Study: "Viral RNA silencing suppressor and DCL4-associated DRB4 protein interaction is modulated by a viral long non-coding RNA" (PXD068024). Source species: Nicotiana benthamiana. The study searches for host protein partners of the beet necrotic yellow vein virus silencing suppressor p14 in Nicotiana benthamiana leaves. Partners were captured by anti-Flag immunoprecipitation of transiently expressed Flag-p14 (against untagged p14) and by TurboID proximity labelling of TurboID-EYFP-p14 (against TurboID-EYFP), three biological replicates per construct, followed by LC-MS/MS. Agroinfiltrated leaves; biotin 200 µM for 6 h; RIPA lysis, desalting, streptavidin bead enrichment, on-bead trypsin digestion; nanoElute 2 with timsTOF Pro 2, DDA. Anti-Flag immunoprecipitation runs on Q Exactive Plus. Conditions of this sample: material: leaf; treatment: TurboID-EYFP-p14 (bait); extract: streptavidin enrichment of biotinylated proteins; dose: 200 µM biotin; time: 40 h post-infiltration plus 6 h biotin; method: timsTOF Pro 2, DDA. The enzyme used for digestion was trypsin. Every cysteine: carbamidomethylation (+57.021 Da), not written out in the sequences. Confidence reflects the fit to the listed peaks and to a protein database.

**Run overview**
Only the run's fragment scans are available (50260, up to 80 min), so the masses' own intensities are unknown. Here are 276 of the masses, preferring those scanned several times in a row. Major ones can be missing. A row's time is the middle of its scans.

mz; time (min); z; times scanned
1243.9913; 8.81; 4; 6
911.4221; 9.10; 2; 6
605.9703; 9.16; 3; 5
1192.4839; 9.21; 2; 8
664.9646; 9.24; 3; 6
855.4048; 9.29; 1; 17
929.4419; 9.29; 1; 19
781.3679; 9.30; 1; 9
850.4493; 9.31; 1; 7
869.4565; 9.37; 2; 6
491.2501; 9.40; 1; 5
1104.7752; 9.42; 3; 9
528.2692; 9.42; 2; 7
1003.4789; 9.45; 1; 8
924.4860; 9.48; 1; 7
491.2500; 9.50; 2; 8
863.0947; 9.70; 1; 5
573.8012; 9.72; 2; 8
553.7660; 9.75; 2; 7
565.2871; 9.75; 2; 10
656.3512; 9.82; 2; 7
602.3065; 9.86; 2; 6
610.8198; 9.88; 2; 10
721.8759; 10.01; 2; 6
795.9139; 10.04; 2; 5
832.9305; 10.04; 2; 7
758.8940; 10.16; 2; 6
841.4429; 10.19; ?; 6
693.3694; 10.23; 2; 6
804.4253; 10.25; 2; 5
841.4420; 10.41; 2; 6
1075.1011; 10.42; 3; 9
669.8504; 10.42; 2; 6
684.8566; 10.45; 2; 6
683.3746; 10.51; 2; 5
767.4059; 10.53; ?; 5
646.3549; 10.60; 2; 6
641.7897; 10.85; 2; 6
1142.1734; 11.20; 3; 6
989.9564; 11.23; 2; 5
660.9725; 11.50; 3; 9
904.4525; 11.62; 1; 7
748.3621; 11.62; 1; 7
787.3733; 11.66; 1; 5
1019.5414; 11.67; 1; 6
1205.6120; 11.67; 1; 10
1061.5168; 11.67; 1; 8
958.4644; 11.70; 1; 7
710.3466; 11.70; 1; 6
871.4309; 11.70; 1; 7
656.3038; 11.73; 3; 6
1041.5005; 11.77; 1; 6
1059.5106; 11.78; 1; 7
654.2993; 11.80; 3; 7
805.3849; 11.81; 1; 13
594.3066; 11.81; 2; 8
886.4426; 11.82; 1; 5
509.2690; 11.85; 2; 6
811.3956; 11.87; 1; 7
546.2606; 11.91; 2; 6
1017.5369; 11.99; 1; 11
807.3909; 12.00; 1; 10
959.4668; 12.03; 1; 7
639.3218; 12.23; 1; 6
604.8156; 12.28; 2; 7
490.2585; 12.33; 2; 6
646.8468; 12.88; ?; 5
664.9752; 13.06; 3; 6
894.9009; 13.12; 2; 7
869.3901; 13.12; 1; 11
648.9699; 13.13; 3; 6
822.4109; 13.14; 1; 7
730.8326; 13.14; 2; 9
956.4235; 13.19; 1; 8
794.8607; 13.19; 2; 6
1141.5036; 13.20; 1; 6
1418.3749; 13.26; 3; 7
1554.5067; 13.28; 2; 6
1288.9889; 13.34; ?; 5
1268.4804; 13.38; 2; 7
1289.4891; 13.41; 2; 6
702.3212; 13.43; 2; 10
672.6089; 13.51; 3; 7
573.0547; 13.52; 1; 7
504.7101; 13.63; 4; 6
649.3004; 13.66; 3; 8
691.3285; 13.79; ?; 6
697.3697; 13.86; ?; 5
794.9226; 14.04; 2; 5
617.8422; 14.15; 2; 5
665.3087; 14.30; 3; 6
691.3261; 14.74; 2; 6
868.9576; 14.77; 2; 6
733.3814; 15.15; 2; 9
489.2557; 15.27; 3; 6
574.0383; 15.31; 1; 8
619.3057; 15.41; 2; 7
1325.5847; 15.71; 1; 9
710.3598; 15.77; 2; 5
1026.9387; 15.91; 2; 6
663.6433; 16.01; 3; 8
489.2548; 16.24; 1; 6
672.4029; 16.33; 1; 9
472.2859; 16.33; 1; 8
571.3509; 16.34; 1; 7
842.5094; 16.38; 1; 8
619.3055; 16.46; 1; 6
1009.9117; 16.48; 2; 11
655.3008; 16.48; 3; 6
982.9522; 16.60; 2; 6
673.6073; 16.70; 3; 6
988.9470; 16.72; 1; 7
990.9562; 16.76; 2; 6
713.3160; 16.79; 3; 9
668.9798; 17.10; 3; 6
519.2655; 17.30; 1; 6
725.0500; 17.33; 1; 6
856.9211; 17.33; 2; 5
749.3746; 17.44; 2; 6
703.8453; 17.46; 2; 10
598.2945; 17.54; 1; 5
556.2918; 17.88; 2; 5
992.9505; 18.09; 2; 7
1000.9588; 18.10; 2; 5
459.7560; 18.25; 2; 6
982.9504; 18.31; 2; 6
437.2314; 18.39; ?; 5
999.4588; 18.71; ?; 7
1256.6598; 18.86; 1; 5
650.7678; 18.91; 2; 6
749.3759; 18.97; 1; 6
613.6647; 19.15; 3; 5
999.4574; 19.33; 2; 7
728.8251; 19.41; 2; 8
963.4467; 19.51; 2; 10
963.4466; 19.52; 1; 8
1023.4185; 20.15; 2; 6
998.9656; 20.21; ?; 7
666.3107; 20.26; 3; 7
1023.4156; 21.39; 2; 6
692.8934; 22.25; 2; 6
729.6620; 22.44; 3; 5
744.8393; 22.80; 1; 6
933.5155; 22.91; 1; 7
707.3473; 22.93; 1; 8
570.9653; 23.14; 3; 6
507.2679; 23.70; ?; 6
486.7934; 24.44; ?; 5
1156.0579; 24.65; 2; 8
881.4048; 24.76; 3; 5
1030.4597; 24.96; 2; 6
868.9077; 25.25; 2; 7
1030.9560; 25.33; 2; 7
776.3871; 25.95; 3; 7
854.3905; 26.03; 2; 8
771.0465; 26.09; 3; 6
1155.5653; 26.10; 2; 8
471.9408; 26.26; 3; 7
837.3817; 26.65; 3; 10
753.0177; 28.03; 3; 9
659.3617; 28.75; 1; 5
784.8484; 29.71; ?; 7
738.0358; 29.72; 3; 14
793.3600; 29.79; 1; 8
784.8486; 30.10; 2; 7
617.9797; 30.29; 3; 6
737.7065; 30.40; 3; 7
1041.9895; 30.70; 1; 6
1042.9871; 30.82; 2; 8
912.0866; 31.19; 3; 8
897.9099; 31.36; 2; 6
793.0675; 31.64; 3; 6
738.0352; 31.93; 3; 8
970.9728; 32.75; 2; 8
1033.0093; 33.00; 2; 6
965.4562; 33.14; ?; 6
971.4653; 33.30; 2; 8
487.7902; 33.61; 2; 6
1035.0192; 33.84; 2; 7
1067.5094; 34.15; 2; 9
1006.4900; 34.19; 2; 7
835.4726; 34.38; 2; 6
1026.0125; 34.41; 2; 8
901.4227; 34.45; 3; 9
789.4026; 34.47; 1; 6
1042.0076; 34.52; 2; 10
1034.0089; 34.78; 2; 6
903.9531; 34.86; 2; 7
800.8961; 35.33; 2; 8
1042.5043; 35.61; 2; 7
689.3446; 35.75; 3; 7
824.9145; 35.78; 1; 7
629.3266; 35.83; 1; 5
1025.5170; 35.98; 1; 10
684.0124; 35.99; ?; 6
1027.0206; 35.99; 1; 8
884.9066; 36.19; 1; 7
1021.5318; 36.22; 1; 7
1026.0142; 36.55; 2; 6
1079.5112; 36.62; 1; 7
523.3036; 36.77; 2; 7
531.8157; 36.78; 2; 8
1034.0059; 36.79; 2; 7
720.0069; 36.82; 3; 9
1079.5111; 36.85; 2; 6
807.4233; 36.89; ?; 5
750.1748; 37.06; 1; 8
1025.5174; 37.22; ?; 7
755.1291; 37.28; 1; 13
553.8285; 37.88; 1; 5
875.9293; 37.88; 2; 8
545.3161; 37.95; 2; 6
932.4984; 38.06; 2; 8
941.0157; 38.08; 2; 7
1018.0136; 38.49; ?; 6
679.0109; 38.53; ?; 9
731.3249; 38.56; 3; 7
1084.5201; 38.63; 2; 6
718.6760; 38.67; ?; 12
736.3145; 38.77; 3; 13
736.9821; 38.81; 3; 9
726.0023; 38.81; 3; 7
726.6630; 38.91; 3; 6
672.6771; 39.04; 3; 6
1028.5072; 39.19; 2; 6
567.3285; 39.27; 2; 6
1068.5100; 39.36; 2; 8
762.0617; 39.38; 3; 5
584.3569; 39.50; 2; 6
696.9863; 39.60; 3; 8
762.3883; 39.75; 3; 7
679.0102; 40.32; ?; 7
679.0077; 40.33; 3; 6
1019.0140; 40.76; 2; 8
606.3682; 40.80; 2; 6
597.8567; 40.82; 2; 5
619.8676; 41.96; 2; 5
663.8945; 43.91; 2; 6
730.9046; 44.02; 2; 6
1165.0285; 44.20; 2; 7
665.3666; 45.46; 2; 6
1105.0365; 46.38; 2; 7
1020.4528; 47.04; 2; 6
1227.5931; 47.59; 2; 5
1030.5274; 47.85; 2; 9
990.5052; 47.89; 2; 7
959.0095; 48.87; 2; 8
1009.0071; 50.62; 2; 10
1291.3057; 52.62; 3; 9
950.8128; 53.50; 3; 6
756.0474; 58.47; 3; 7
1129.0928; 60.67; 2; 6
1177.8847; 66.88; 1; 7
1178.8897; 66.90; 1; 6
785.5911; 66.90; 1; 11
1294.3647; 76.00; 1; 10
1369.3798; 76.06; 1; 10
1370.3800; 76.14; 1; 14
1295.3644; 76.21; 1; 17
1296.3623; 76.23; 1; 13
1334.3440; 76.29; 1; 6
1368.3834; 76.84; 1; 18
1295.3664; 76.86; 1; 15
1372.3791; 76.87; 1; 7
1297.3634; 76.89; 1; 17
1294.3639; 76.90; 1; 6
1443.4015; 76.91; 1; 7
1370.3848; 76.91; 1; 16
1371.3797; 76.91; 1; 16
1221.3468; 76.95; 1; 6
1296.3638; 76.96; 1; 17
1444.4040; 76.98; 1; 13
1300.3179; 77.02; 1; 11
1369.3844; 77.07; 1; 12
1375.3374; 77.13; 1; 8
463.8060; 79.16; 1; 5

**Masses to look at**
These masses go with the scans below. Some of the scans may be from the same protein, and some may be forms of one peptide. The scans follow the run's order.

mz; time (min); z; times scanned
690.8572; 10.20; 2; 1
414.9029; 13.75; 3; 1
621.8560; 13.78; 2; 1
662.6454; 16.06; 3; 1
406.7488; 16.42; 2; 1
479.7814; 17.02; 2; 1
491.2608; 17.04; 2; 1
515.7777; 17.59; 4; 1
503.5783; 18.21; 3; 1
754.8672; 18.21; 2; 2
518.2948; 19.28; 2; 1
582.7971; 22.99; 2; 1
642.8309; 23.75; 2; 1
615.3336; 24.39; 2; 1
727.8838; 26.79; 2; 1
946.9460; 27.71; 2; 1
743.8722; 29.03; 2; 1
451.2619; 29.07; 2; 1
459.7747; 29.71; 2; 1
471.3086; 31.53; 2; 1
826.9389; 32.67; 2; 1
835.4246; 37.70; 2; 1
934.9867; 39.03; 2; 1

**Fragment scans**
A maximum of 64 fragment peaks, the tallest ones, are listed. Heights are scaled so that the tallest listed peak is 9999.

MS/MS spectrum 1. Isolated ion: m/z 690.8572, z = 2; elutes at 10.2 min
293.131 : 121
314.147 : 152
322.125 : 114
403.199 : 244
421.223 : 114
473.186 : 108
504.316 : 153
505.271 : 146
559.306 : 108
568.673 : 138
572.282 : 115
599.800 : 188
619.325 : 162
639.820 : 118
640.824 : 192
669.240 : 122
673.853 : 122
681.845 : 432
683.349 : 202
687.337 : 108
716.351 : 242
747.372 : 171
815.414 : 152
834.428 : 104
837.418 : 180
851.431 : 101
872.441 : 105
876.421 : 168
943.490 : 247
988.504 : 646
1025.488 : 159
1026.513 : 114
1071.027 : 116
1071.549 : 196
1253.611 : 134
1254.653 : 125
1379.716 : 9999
Assignment: KGGLSTGDVGAQYK (confidence 0.90)
From: Voltage-dependent anion-selective channel protein (LOC107826311, A0A1S4D5S3, Nicotiana tabacum)
Annotation: y8 at 837.418 | y10 at 1025.488 | b8 at 716.351 | b9 at 815.414 | b10 at 872.441 | b11 at 943.490 | b12 at 1071.549 | precursor-H2O 2+ at 681.845

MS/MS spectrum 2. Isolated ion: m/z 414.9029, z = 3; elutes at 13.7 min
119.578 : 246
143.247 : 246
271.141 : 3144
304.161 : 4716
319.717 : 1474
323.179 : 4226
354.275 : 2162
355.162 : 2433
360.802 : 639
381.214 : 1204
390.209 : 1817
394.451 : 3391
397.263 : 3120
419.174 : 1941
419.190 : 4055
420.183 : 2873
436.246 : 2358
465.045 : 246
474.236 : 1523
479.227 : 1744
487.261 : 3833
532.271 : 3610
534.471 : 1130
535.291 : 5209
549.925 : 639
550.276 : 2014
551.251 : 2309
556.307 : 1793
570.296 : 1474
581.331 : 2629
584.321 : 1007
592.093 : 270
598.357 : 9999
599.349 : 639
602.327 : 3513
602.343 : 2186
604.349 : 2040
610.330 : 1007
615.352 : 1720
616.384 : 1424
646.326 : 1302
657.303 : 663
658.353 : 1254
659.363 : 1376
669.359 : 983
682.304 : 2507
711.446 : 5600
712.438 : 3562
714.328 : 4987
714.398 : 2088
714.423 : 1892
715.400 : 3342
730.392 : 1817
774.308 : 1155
Assignment: LIKNEIIDER (confidence 0.90)
From: Protein ECERIFERUM 26-like (LOC107773791, A0AC58SK63, Nicotiana tabacum)
Annotation: y2 at 304.161 | y3 at 419.190 | y4 at 532.271 | y5 2+ at 323.179 | b5 at 598.357 | b6 at 711.446 | y9-H2O 2+ at 556.307 | b5-NH3 at 581.331

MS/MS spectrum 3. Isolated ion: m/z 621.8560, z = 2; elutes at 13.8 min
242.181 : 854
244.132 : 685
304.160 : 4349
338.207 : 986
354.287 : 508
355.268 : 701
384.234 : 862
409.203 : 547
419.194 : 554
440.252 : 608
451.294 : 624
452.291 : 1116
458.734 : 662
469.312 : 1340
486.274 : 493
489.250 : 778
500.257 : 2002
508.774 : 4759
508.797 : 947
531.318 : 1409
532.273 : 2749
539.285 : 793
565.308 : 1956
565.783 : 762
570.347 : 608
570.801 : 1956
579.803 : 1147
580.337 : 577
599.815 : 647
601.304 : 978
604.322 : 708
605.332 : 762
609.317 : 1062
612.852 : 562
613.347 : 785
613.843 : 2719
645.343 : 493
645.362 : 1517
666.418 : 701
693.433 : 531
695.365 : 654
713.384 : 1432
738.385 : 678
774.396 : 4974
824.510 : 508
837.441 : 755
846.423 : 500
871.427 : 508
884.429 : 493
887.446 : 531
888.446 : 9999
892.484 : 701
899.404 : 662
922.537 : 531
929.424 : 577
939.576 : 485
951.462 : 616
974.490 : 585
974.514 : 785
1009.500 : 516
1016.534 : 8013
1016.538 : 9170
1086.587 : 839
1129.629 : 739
The same neutral mass as scan 2, at another charge and at about the same time. The peaks in common include scan 2's y2, y3 and y4.
Assignment: LIKNEIIDER (confidence 0.99)
From: Protein ECERIFERUM 26-like (LOC107773791, A0AC58SK63, Nicotiana tabacum)
Annotation: y2 at 304.160 | y3 at 419.194 | y4 at 532.273 | y5 at 645.362 | y6 at 774.396 | y7 at 888.446 | y8 at 1016.538 | y8 2+ at 508.774 | y9 at 1129.629 | y9 2+ at 565.308 | b3 at 355.268 | b4 at 469.312 | b7 at 824.510 | y7-NH3 at 871.427 | y8-NH3 2+ at 500.257 | b4-H2O at 451.294 | b4-NH3 at 452.291 | b5-H2O at 580.337 | b6-H2O at 693.433 | b8-NH3 at 922.537 | precursor-H2O 2+ at 612.852 | precursor-NH3 2+ at 613.347

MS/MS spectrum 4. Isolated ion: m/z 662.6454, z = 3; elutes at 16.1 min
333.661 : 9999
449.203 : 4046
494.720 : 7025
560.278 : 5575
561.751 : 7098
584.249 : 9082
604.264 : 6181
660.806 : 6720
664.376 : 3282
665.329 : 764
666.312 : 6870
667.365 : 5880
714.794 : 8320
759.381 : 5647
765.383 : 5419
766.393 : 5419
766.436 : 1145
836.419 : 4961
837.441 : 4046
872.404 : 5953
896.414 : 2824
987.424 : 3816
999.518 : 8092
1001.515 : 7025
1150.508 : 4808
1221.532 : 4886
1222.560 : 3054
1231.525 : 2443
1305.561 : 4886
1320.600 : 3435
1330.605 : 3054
Assignment: ITREEQDDYAVQSFER (confidence 0.90)
From: Acetoacetyl-coenzyme A thiolase (NbACAT1a, A0A0H5BGR5, Nicotiana benthamiana)
Annotation: y5 at 666.312 | y5 2+ at 333.661 | y6 at 765.383 | y7 at 836.419 | b7 at 872.404 | b8 at 987.424 | b9 at 1150.508 | b10 at 1221.532 | b11 at 1320.600 | b11 2+ at 660.806 | internal DYAV at 449.203 | y6 M+1 at 766.393

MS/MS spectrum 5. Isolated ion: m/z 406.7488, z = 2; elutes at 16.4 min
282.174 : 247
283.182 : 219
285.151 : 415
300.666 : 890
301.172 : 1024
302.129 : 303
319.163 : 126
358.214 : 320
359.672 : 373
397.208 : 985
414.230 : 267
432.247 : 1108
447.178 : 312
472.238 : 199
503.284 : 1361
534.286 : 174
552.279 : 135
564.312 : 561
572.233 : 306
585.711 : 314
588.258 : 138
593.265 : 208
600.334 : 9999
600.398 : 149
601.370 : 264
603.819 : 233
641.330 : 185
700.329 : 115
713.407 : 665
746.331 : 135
Assignment: unknown

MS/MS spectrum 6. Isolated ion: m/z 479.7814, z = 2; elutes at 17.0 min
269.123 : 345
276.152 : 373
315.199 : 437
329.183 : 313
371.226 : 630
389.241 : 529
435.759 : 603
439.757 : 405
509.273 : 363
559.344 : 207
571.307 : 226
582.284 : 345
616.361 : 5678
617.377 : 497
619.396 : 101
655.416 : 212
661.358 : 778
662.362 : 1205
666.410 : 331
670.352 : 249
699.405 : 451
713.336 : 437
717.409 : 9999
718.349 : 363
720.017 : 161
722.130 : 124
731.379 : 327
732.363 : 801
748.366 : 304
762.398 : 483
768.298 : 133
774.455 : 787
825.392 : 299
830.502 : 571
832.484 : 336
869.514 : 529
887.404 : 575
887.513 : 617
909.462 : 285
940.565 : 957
Assignment: AGITGAVLEK (confidence 0.99)
From: Chloroplastic group IIA intron splicing facilitator CRS1, chloroplastic (LOC104218268, A0A1U7VG26, Nicotiana sylvestris)
Annotation: y2 at 276.152 | y3 at 389.241 | y5 at 559.344 | y6 at 616.361 | y7 at 717.409 | y8 at 830.502 | y9 at 887.513 | y3-H2O at 371.226 | y7-H2O at 699.405 | y9-H2O at 869.514

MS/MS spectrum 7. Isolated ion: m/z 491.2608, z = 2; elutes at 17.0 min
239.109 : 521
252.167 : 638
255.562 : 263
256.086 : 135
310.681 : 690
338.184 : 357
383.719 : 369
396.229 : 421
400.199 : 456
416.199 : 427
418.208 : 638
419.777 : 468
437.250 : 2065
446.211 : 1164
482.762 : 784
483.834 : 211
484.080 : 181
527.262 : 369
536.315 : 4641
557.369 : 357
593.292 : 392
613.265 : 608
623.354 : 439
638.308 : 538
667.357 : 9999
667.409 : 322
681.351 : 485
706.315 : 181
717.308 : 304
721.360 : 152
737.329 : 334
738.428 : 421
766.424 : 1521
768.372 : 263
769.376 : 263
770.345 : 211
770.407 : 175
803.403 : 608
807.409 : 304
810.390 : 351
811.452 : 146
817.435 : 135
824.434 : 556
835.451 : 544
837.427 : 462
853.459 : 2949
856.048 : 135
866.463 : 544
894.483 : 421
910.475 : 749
Assignment: AGSVMVVYR (confidence 0.99)
From: Chloroplastic group IIA intron splicing facilitator CRS1, chloroplastic (LOC104218268, A0A1U7VG26, Nicotiana sylvestris)
Annotation: y2 at 338.184 | y3 at 437.250 | y4 at 536.315 | y5 at 667.357 | y6 at 766.424 | y6 2+ at 383.719 | y7 at 853.459 | y8 at 910.475 | b5 at 446.211 | b8 at 807.409 | y7-H2O at 835.451 | b6-H2O at 527.262 | a5 at 418.208

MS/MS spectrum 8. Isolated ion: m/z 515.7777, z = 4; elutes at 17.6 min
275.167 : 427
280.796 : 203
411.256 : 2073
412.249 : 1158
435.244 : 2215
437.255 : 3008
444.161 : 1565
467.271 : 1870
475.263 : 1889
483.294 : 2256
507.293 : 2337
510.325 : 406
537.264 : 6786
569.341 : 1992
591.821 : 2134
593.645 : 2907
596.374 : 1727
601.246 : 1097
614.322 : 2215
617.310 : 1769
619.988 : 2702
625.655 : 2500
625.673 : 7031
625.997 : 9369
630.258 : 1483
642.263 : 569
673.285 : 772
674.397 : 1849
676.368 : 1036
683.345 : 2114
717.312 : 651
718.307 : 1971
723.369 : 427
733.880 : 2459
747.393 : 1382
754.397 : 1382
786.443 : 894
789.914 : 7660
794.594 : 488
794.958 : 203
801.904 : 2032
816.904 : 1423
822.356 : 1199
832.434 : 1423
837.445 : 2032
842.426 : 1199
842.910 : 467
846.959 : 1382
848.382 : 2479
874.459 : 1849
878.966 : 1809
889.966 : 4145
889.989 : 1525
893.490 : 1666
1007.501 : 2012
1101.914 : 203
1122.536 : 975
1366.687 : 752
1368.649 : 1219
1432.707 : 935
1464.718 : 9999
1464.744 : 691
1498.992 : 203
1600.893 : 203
Assignment: GKPSIIVDKDDGLGKFDGAK (confidence 0.90)
From: Acetoacetyl-coenzyme A thiolase (NbACAT1a, A0A0H5BGR5, Nicotiana benthamiana)
Annotation: y3 at 275.167 | y5 at 537.264 | y10 at 1007.501 | y11 at 1122.536 | y13 2+ at 683.345 | y14 at 1464.744 | y18 3+ at 625.673 | b5 at 483.294 | b6 at 596.374 | b17 2+ at 893.490 | y12-NH3 2+ at 617.310 | y16-NH3 2+ at 837.445 | internal PSIIV at 510.325

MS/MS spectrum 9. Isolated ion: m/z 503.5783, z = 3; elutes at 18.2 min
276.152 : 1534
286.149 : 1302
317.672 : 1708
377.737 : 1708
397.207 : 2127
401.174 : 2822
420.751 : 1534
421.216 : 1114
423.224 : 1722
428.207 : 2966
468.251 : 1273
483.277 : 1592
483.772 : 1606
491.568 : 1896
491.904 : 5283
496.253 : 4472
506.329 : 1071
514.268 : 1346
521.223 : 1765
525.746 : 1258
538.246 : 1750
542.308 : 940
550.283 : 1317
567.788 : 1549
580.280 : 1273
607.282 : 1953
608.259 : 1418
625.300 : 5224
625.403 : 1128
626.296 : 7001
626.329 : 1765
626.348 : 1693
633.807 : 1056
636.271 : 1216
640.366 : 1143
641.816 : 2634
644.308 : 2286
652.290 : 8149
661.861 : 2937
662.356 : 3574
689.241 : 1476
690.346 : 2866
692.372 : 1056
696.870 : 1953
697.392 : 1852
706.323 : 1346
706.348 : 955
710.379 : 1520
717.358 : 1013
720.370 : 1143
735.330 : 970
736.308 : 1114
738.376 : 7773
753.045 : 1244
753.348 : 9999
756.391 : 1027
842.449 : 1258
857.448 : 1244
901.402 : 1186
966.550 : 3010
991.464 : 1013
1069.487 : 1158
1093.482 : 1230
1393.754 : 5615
Assignment: ELDRELTNDFEK (confidence 0.99)
From: Annexin (X511, O24131, Nicotiana tabacum)
Annotation: y2 at 276.152 | y3 at 423.224 | y4 at 538.246 | y5 at 652.290 | y6 at 753.348 | y10 2+ at 633.807 | y11 2+ at 690.346 | b4 at 514.268 | b6 at 756.391 | b7 at 857.448 | y4-NH3 at 521.223 | y6-H2O at 735.330 | y6-NH3 at 736.308 | b4-H2O at 496.253 | b5-H2O at 625.300 | b6-H2O at 738.376 | b9-NH3 at 1069.487

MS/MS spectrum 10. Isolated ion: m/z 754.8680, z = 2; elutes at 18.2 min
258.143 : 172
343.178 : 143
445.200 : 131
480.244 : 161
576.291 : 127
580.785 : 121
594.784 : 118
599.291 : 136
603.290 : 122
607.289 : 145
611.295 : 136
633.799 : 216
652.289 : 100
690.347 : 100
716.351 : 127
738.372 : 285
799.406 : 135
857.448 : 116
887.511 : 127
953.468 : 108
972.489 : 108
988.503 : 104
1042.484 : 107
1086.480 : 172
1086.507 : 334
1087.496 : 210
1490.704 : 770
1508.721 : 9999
The same neutral mass as scan 9, in a different charge state and at about the same time. The peaks in common include scan 9's b7, y5, y10 2+ and y11 2+.
Assignment: ELDRELTNDFEK (confidence 0.90)
From: Annexin (X511, O24131, Nicotiana tabacum)
Annotation: y5 at 652.289 | y9 2+ at 576.291 | y10 2+ at 633.799 | y11 2+ at 690.347 | b7 at 857.448 | b9 at 1086.507 | y2-H2O at 258.143 | b6-H2O at 738.372 | b8-H2O at 953.468 | precursor at 1508.721

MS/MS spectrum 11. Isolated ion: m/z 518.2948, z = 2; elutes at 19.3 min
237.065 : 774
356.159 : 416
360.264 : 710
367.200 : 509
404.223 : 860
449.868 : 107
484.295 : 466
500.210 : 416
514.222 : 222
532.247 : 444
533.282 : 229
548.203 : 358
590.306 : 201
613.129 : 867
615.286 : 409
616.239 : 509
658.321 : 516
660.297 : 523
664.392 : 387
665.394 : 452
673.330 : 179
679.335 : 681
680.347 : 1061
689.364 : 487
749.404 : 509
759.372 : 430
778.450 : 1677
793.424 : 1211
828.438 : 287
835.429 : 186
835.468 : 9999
Assignment: TVGNYAAVLK (confidence 0.90)
From: Branched-chain-amino-acid aminotransferase (LOC104226109, A0A1U7WPX4, Nicotiana sylvestris)
Annotation: y6 at 664.392 | y7 at 778.450 | y8 at 835.468 | b7-NH3 at 660.297 | b8-NH3 at 759.372

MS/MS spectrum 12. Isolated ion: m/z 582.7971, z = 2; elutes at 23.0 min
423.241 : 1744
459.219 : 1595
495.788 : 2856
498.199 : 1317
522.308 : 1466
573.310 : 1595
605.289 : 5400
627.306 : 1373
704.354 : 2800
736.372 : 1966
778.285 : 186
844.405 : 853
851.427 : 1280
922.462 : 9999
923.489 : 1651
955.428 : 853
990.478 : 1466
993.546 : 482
Assignment: ELAFVEETAR (confidence 0.99)
From: Chloroplastic group IIA intron splicing facilitator CRS1, chloroplastic (LOC104218268, A0A1U7VG26, Nicotiana sylvestris)
Annotation: y5 at 605.289 | y6 at 704.354 | y7 at 851.427 | y8 at 922.462 | b9 at 990.478 | y4-NH3 at 459.219

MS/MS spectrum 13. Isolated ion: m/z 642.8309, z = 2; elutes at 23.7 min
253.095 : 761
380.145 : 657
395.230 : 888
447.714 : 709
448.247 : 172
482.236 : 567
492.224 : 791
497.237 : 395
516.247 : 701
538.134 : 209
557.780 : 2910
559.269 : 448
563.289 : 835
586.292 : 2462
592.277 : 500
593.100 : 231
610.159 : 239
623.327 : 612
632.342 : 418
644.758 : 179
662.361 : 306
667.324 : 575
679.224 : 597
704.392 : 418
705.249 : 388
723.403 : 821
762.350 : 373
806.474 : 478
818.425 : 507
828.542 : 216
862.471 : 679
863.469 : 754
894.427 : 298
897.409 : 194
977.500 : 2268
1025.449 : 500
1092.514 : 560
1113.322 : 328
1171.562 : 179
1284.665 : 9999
Assignment: LGHDSLVDGMLK (confidence 0.99)
From: Acetoacetyl-coenzyme A thiolase (NbACAT1a, A0A0H5BGR5, Nicotiana benthamiana)
Annotation: y5 at 563.289 | y6 at 662.361 | y8 at 862.471 | y9 at 977.500 | y10 2+ at 557.780 | y11 at 1171.562 | y11 2+ at 586.292 | b6 at 623.327 | b9 at 894.427 | b9 2+ at 447.714 | b5-H2O at 492.224 | precursor at 1284.665

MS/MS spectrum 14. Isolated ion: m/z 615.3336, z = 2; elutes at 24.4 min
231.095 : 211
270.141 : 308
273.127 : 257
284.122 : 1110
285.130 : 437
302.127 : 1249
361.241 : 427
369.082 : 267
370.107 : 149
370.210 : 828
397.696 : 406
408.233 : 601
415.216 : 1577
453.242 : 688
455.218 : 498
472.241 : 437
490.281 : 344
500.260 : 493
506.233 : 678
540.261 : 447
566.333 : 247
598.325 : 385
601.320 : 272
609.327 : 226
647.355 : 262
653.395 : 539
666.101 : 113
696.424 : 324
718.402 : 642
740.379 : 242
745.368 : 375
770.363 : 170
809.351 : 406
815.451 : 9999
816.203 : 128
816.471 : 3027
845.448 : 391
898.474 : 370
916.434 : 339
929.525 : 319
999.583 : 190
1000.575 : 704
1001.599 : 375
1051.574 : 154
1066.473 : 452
Assignment: ETALPVEEITK (confidence 0.99)
From: Uncharacterized protein LOC104212983 (LOC104212983, A0A1U7V6Q5, Nicotiana sylvestris)
Annotation: y3 at 361.241 | y4 at 490.281 | y6 at 718.402 | y7 at 815.451 | y7 2+ at 408.233 | y9 at 999.583 | b2 at 231.095 | b4 at 415.216 | b7 at 740.379 | y5-H2O at 601.320 | b3-H2O at 284.122

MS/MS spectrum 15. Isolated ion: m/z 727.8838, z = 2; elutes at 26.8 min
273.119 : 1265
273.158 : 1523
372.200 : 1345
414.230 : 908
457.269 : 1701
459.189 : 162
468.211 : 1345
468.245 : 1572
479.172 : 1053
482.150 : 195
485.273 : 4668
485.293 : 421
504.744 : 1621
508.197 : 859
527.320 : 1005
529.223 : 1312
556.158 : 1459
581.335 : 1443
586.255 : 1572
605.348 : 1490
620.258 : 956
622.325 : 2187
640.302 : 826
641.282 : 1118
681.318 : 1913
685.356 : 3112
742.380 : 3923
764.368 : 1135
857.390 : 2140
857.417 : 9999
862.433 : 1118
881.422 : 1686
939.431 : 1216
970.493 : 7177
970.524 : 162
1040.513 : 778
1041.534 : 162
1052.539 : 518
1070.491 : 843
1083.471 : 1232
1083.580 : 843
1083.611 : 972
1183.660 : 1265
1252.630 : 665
Assignment: ASNVLLDGPDLNAR (confidence 0.90)
From: Probable LRR receptor-like serine/threonine-protein kinase At4g20940 isoform X1 (LOC104247322, A0A1U7YQU7, Nicotiana sylvestris)
Annotation: y6 at 685.356 | y7 at 742.380 | y8 at 857.417 | y9 at 970.493 | y10 at 1083.580 | b3 at 273.119 | b5 at 485.273 | b5-NH3 at 468.245 | b6-NH3 at 581.335

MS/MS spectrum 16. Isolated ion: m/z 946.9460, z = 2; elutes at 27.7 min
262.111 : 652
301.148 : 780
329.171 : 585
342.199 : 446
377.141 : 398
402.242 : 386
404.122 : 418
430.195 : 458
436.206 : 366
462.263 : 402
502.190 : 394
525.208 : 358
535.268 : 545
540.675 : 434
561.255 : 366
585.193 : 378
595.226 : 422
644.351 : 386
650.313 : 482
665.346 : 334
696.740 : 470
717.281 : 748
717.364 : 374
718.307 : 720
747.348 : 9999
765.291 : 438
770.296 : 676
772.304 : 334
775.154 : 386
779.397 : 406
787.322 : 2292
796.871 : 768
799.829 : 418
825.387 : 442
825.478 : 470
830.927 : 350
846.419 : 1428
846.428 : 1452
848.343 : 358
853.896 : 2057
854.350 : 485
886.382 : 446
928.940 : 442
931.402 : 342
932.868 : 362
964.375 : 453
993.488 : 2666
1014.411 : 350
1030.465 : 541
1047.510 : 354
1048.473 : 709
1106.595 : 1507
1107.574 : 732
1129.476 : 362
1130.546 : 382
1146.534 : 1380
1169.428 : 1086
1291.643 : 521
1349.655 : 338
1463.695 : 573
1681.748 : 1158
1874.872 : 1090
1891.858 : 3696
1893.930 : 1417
Assignment: SVNEN(deam)GNALFVPDVSSDK (confidence 0.70)
From: Chloroplastic group IIA intron splicing facilitator CRS1, chloroplastic (LOC104218268, A0A1U7VG26, Nicotiana sylvestris), if the peptide is right
Annotation: y4 at 436.206 | y5 at 535.268 | y7 at 747.348 | y8 at 846.419 | y9 at 993.488 | y12 at 1291.643 | y14 at 1463.695 | y15 2+ at 796.871 | y16 2+ at 853.896 | b3 at 301.148 | b4 at 430.195 | b8 at 787.322 | b11 at 1146.534 | b8-NH3 at 770.296 | b10-NH3 at 1030.465

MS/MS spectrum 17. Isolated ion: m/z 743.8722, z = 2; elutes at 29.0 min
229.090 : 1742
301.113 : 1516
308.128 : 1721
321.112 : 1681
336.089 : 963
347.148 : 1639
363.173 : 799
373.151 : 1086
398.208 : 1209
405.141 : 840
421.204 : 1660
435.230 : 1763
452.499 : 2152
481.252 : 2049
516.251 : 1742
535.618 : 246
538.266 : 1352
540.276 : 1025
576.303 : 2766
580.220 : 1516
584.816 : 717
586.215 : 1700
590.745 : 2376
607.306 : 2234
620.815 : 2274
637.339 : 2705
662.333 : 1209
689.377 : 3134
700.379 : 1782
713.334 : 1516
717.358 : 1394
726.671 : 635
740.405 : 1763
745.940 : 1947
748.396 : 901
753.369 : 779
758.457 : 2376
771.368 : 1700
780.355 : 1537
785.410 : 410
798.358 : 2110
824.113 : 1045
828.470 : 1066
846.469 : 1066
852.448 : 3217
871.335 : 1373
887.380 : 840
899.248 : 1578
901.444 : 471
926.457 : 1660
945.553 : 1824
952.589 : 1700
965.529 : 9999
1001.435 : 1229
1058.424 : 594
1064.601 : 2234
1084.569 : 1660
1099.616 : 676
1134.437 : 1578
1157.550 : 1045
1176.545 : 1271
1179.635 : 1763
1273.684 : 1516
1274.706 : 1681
Assignment: GYSDVLYLDSVQK (confidence 0.99)
From: Branched-chain-amino-acid aminotransferase (LOC104226109, A0A1U7WPX4, Nicotiana sylvestris)
Annotation: y5 at 576.303 | y6 at 689.377 | y7 at 852.448 | y8 at 965.529 | y9 at 1064.601 | y10 at 1179.635 | b3 at 308.128 | b7 at 798.358 | b4-H2O at 405.141 | b7-H2O at 780.355

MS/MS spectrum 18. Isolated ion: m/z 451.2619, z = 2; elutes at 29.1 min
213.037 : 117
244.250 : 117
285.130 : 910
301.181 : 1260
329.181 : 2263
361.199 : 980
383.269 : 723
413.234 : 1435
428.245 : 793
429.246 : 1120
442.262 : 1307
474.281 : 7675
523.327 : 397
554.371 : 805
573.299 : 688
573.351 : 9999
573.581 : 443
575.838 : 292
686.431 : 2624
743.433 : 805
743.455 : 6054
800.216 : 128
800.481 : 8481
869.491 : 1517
Assignment: TGGLVIWR (confidence 0.90)
From: Chloroplastic group IIA intron splicing facilitator CRS1, chloroplastic (LOC104218268, A0A1U7VG26, Nicotiana sylvestris)
Annotation: y2 at 361.199 | y3 at 474.281 | y4 at 573.351 | y5 at 686.431 | y6 at 743.455 | y7 at 800.481 | b4 at 329.181 | b5 at 428.245 | b6-H2O at 523.327 | precursor-H2O 2+ at 442.262

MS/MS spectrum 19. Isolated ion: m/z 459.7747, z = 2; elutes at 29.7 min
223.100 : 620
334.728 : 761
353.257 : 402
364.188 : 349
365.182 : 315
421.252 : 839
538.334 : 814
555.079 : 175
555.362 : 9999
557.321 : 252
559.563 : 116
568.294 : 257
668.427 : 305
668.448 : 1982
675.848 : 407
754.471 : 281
Assignment: SYLPLGIR (confidence 0.90)
From: Chloroplastic group IIA intron splicing facilitator CRS1, chloroplastic (LOC104218268, A0A1U7VG26, Nicotiana sylvestris)
Annotation: y5 at 555.362 | y6 at 668.448 | y6 2+ at 334.728 | b3 at 364.188 | y5-NH3 at 538.334

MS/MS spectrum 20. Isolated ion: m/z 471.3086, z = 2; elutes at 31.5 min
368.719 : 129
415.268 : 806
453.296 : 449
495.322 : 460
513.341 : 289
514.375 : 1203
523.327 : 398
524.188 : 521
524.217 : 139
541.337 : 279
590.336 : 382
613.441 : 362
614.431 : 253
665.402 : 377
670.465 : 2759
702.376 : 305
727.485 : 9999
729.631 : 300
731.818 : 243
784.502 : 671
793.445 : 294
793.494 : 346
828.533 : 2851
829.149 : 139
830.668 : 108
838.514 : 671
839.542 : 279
Assignment: LTGGVLLLR (confidence 0.99)
From: Chloroplastic group IIA intron splicing facilitator CRS1, chloroplastic (LOC104218268, A0A1U7VG26, Nicotiana sylvestris)
Annotation: y4 at 514.375 | y5 at 613.441 | y6 at 670.465 | y7 at 727.485 | y8 at 828.533 | b6 at 541.337 | b6-H2O at 523.327 | a6 at 513.341

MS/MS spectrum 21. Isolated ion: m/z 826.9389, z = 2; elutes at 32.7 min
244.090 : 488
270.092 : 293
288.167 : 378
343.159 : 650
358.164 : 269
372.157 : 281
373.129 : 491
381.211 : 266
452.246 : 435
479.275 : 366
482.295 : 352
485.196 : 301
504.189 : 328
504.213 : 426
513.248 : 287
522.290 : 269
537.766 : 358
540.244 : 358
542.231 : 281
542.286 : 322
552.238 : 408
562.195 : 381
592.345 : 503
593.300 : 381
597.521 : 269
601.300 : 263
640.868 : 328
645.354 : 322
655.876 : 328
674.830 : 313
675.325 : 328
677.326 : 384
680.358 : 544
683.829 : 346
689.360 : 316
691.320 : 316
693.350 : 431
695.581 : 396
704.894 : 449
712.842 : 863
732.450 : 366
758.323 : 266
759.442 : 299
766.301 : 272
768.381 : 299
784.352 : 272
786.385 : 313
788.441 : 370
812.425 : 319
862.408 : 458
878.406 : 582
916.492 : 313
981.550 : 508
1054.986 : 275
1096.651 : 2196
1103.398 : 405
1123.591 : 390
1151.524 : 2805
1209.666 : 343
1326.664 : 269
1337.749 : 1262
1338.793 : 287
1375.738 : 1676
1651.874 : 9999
Assignment: (ac)-GSEGPSPVIVHVTGFK (confidence 0.90)
From: Uncharacterized protein LOC104212983 (LOC104212983, A0A1U7V6Q5, Nicotiana sylvestris)
Annotation: y4 at 452.246 | y10 at 1096.651 | y11 2+ at 592.345 | y12 2+ at 640.868 | y13 at 1337.749 | b4 at 373.129 | b12 2+ at 601.300 | b14 2+ at 680.358

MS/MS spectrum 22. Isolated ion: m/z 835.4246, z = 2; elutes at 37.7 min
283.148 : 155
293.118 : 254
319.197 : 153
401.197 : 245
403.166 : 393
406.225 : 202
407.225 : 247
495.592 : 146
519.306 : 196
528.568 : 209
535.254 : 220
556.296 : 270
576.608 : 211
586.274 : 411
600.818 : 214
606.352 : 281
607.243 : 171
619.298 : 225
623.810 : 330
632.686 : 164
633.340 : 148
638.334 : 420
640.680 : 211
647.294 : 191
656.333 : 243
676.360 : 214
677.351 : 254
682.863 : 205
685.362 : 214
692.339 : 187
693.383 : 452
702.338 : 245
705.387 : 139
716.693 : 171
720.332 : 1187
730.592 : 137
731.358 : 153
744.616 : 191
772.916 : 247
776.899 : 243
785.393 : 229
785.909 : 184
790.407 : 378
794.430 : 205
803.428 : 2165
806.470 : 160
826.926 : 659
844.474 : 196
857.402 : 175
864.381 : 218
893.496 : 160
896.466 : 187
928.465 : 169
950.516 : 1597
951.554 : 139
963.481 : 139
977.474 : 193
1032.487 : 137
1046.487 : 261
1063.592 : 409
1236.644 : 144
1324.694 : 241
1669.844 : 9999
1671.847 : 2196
Assignment: TPM(ox)GGFLGSLSSLSATK (confidence 0.99)
From: Acetoacetyl-coenzyme A thiolase (NbACAT1a, A0A0H5BGR5, Nicotiana benthamiana)
Annotation: y3 at 319.197 | y4 at 406.225 | y5 at 519.306 | y6 at 606.352 | y7 at 693.383 | y8 at 806.470 | y9 at 893.496 | y10 at 950.516 | y11 at 1063.592 | y14 at 1324.694 | b4 at 403.166 | b6 at 607.243 | b7 at 720.332 | b9 at 864.381 | b10 at 977.474 | y7-NH3 at 676.360 | b7-H2O at 702.338 | b11-H2O at 1046.487 | a7 at 692.339 | precursor-CH4SO 2+ at 803.428 | precursor-NH3 2+ at 826.926 | precursor at 1669.844

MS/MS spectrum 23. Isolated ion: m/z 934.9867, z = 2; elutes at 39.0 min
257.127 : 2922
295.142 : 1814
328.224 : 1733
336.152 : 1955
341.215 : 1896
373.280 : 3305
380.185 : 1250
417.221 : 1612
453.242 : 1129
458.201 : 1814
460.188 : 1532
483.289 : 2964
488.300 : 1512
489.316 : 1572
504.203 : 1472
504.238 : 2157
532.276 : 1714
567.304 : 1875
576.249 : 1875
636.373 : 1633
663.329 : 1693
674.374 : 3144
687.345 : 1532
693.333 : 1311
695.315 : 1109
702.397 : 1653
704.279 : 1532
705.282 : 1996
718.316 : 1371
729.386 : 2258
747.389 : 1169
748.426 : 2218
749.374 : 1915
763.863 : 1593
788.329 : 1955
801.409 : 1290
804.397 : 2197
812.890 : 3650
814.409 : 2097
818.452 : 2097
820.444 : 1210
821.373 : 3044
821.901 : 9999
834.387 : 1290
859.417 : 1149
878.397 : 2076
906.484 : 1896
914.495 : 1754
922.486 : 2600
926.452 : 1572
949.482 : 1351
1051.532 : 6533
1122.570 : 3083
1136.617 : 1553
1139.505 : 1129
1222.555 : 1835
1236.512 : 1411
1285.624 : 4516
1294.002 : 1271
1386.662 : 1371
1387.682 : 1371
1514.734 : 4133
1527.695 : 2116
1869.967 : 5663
Assignment: LIQQTYAETFGEDLLK (confidence 0.99)
From: Annexin (X511, O24131, Nicotiana tabacum)
Annotation: y3 at 373.280 | y4 at 488.300 | y6 at 674.374 | y8 at 922.486 | y9 at 1051.532 | y10 at 1122.570 | y11 at 1285.624 | y12 at 1386.662 | y13 at 1514.734 | y14 2+ at 821.901 | b4 at 483.289 | b6 at 747.389 | b7 at 818.452 | y8-NH3 2+ at 453.242 | y14-H2O 2+ at 812.890 | b5-NH3 at 567.304 | b6-H2O at 729.386 | b7-NH3 at 801.409 | internal TYA at 336.152

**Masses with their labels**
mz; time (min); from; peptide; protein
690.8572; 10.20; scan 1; KGGLSTGDVGAQYK; Voltage-dependent anion-selective channel protein (A0A1S4D5S3)
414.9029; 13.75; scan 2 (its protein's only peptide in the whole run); LIKNEIIDER; Protein ECERIFERUM 26-like (A0AC58SK63) (rests on one peptide)
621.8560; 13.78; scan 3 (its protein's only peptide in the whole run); LIKNEIIDER; Protein ECERIFERUM 26-like (A0AC58SK63) (rests on one peptide)
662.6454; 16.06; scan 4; ITREEQDDYAVQSFER; NbACAT1a
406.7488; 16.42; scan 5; unassigned; -
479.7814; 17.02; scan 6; AGITGAVLEK; Chloroplastic group IIA intron splicing facilitator CRS1, chloroplastic (A0A1U7VG26)
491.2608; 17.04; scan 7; AGSVMVVYR; Chloroplastic group IIA intron splicing facilitator CRS1, chloroplastic (A0A1U7VG26)
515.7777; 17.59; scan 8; GKPSIIVDKDDGLGKFDGAK; NbACAT1a
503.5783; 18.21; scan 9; ELDRELTNDFEK; X511
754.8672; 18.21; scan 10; ELDRELTNDFEK; X511
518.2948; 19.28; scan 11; TVGNYAAVLK; Branched-chain-amino-acid aminotransferase (A0A1U7WPX4)
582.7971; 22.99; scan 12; ELAFVEETAR; Chloroplastic group IIA intron splicing facilitator CRS1, chloroplastic (A0A1U7VG26)
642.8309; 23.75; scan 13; LGHDSLVDGMLK; NbACAT1a
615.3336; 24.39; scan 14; ETALPVEEITK; Uncharacterized protein LOC104212983 (A0A1U7V6Q5)
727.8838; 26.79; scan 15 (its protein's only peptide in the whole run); ASNVLLDGPDLNAR; Probable LRR receptor-like serine/threonine-protein kinase At4g20940 isoform X1 (A0A1U7YQU7) (rests on one peptide)
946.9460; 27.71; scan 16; SVNEN(deam)GNALFVPDVSSDK (uncertain); Chloroplastic group IIA intron splicing facilitator CRS1, chloroplastic (A0A1U7VG26), if the peptide is right
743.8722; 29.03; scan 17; GYSDVLYLDSVQK; Branched-chain-amino-acid aminotransferase (A0A1U7WPX4)
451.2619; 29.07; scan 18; TGGLVIWR; Chloroplastic group IIA intron splicing facilitator CRS1, chloroplastic (A0A1U7VG26)
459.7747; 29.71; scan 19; SYLPLGIR; Chloroplastic group IIA intron splicing facilitator CRS1, chloroplastic (A0A1U7VG26)
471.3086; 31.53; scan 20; LTGGVLLLR; Chloroplastic group IIA intron splicing facilitator CRS1, chloroplastic (A0A1U7VG26)
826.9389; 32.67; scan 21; (ac)-GSEGPSPVIVHVTGFK; Uncharacterized protein LOC104212983 (A0A1U7V6Q5)
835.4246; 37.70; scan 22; TPM(ox)GGFLGSLSSLSATK; NbACAT1a
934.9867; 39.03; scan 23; LIQQTYAETFGEDLLK; X511

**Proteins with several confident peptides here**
- Scans 4, 8, 13 and 22: 4 peptides of Acetoacetyl-coenzyme A thiolase (NbACAT1a, A0A0H5BGR5, Nicotiana benthamiana). These scans cover residues 22-38, 144-155, 180-195 and 219-238 of its 404 residues.
- Scans 6, 7, 12, 18, 19 and 20: 6 peptides of Chloroplastic group IIA intron splicing facilitator CRS1, chloroplastic (LOC104218268, A0A1U7VG26, Nicotiana sylvestris). These scans cover residues 249-258, 292-308, 488-496, 648-655 and 683-692 of its 831 residues. Scan 16 may belong here too.
- Scans 9, 10 and 23: 2 peptides of Annexin (X511, O24131, Nicotiana tabacum). These scans cover residues 48-75 of its 314 residues.
- Scans 11 and 17: 2 peptides of Branched-chain-amino-acid aminotransferase (LOC104226109, A0A1U7WPX4, Nicotiana sylvestris). These scans cover residues 265-274 and 283-295 of its 418 residues.
- Scans 14 and 21: 2 peptides of Uncharacterized protein LOC104212983 (LOC104212983, A0A1U7V6Q5, Nicotiana sylvestris). These scans cover residues 2-17 and 140-150 of its 219 residues.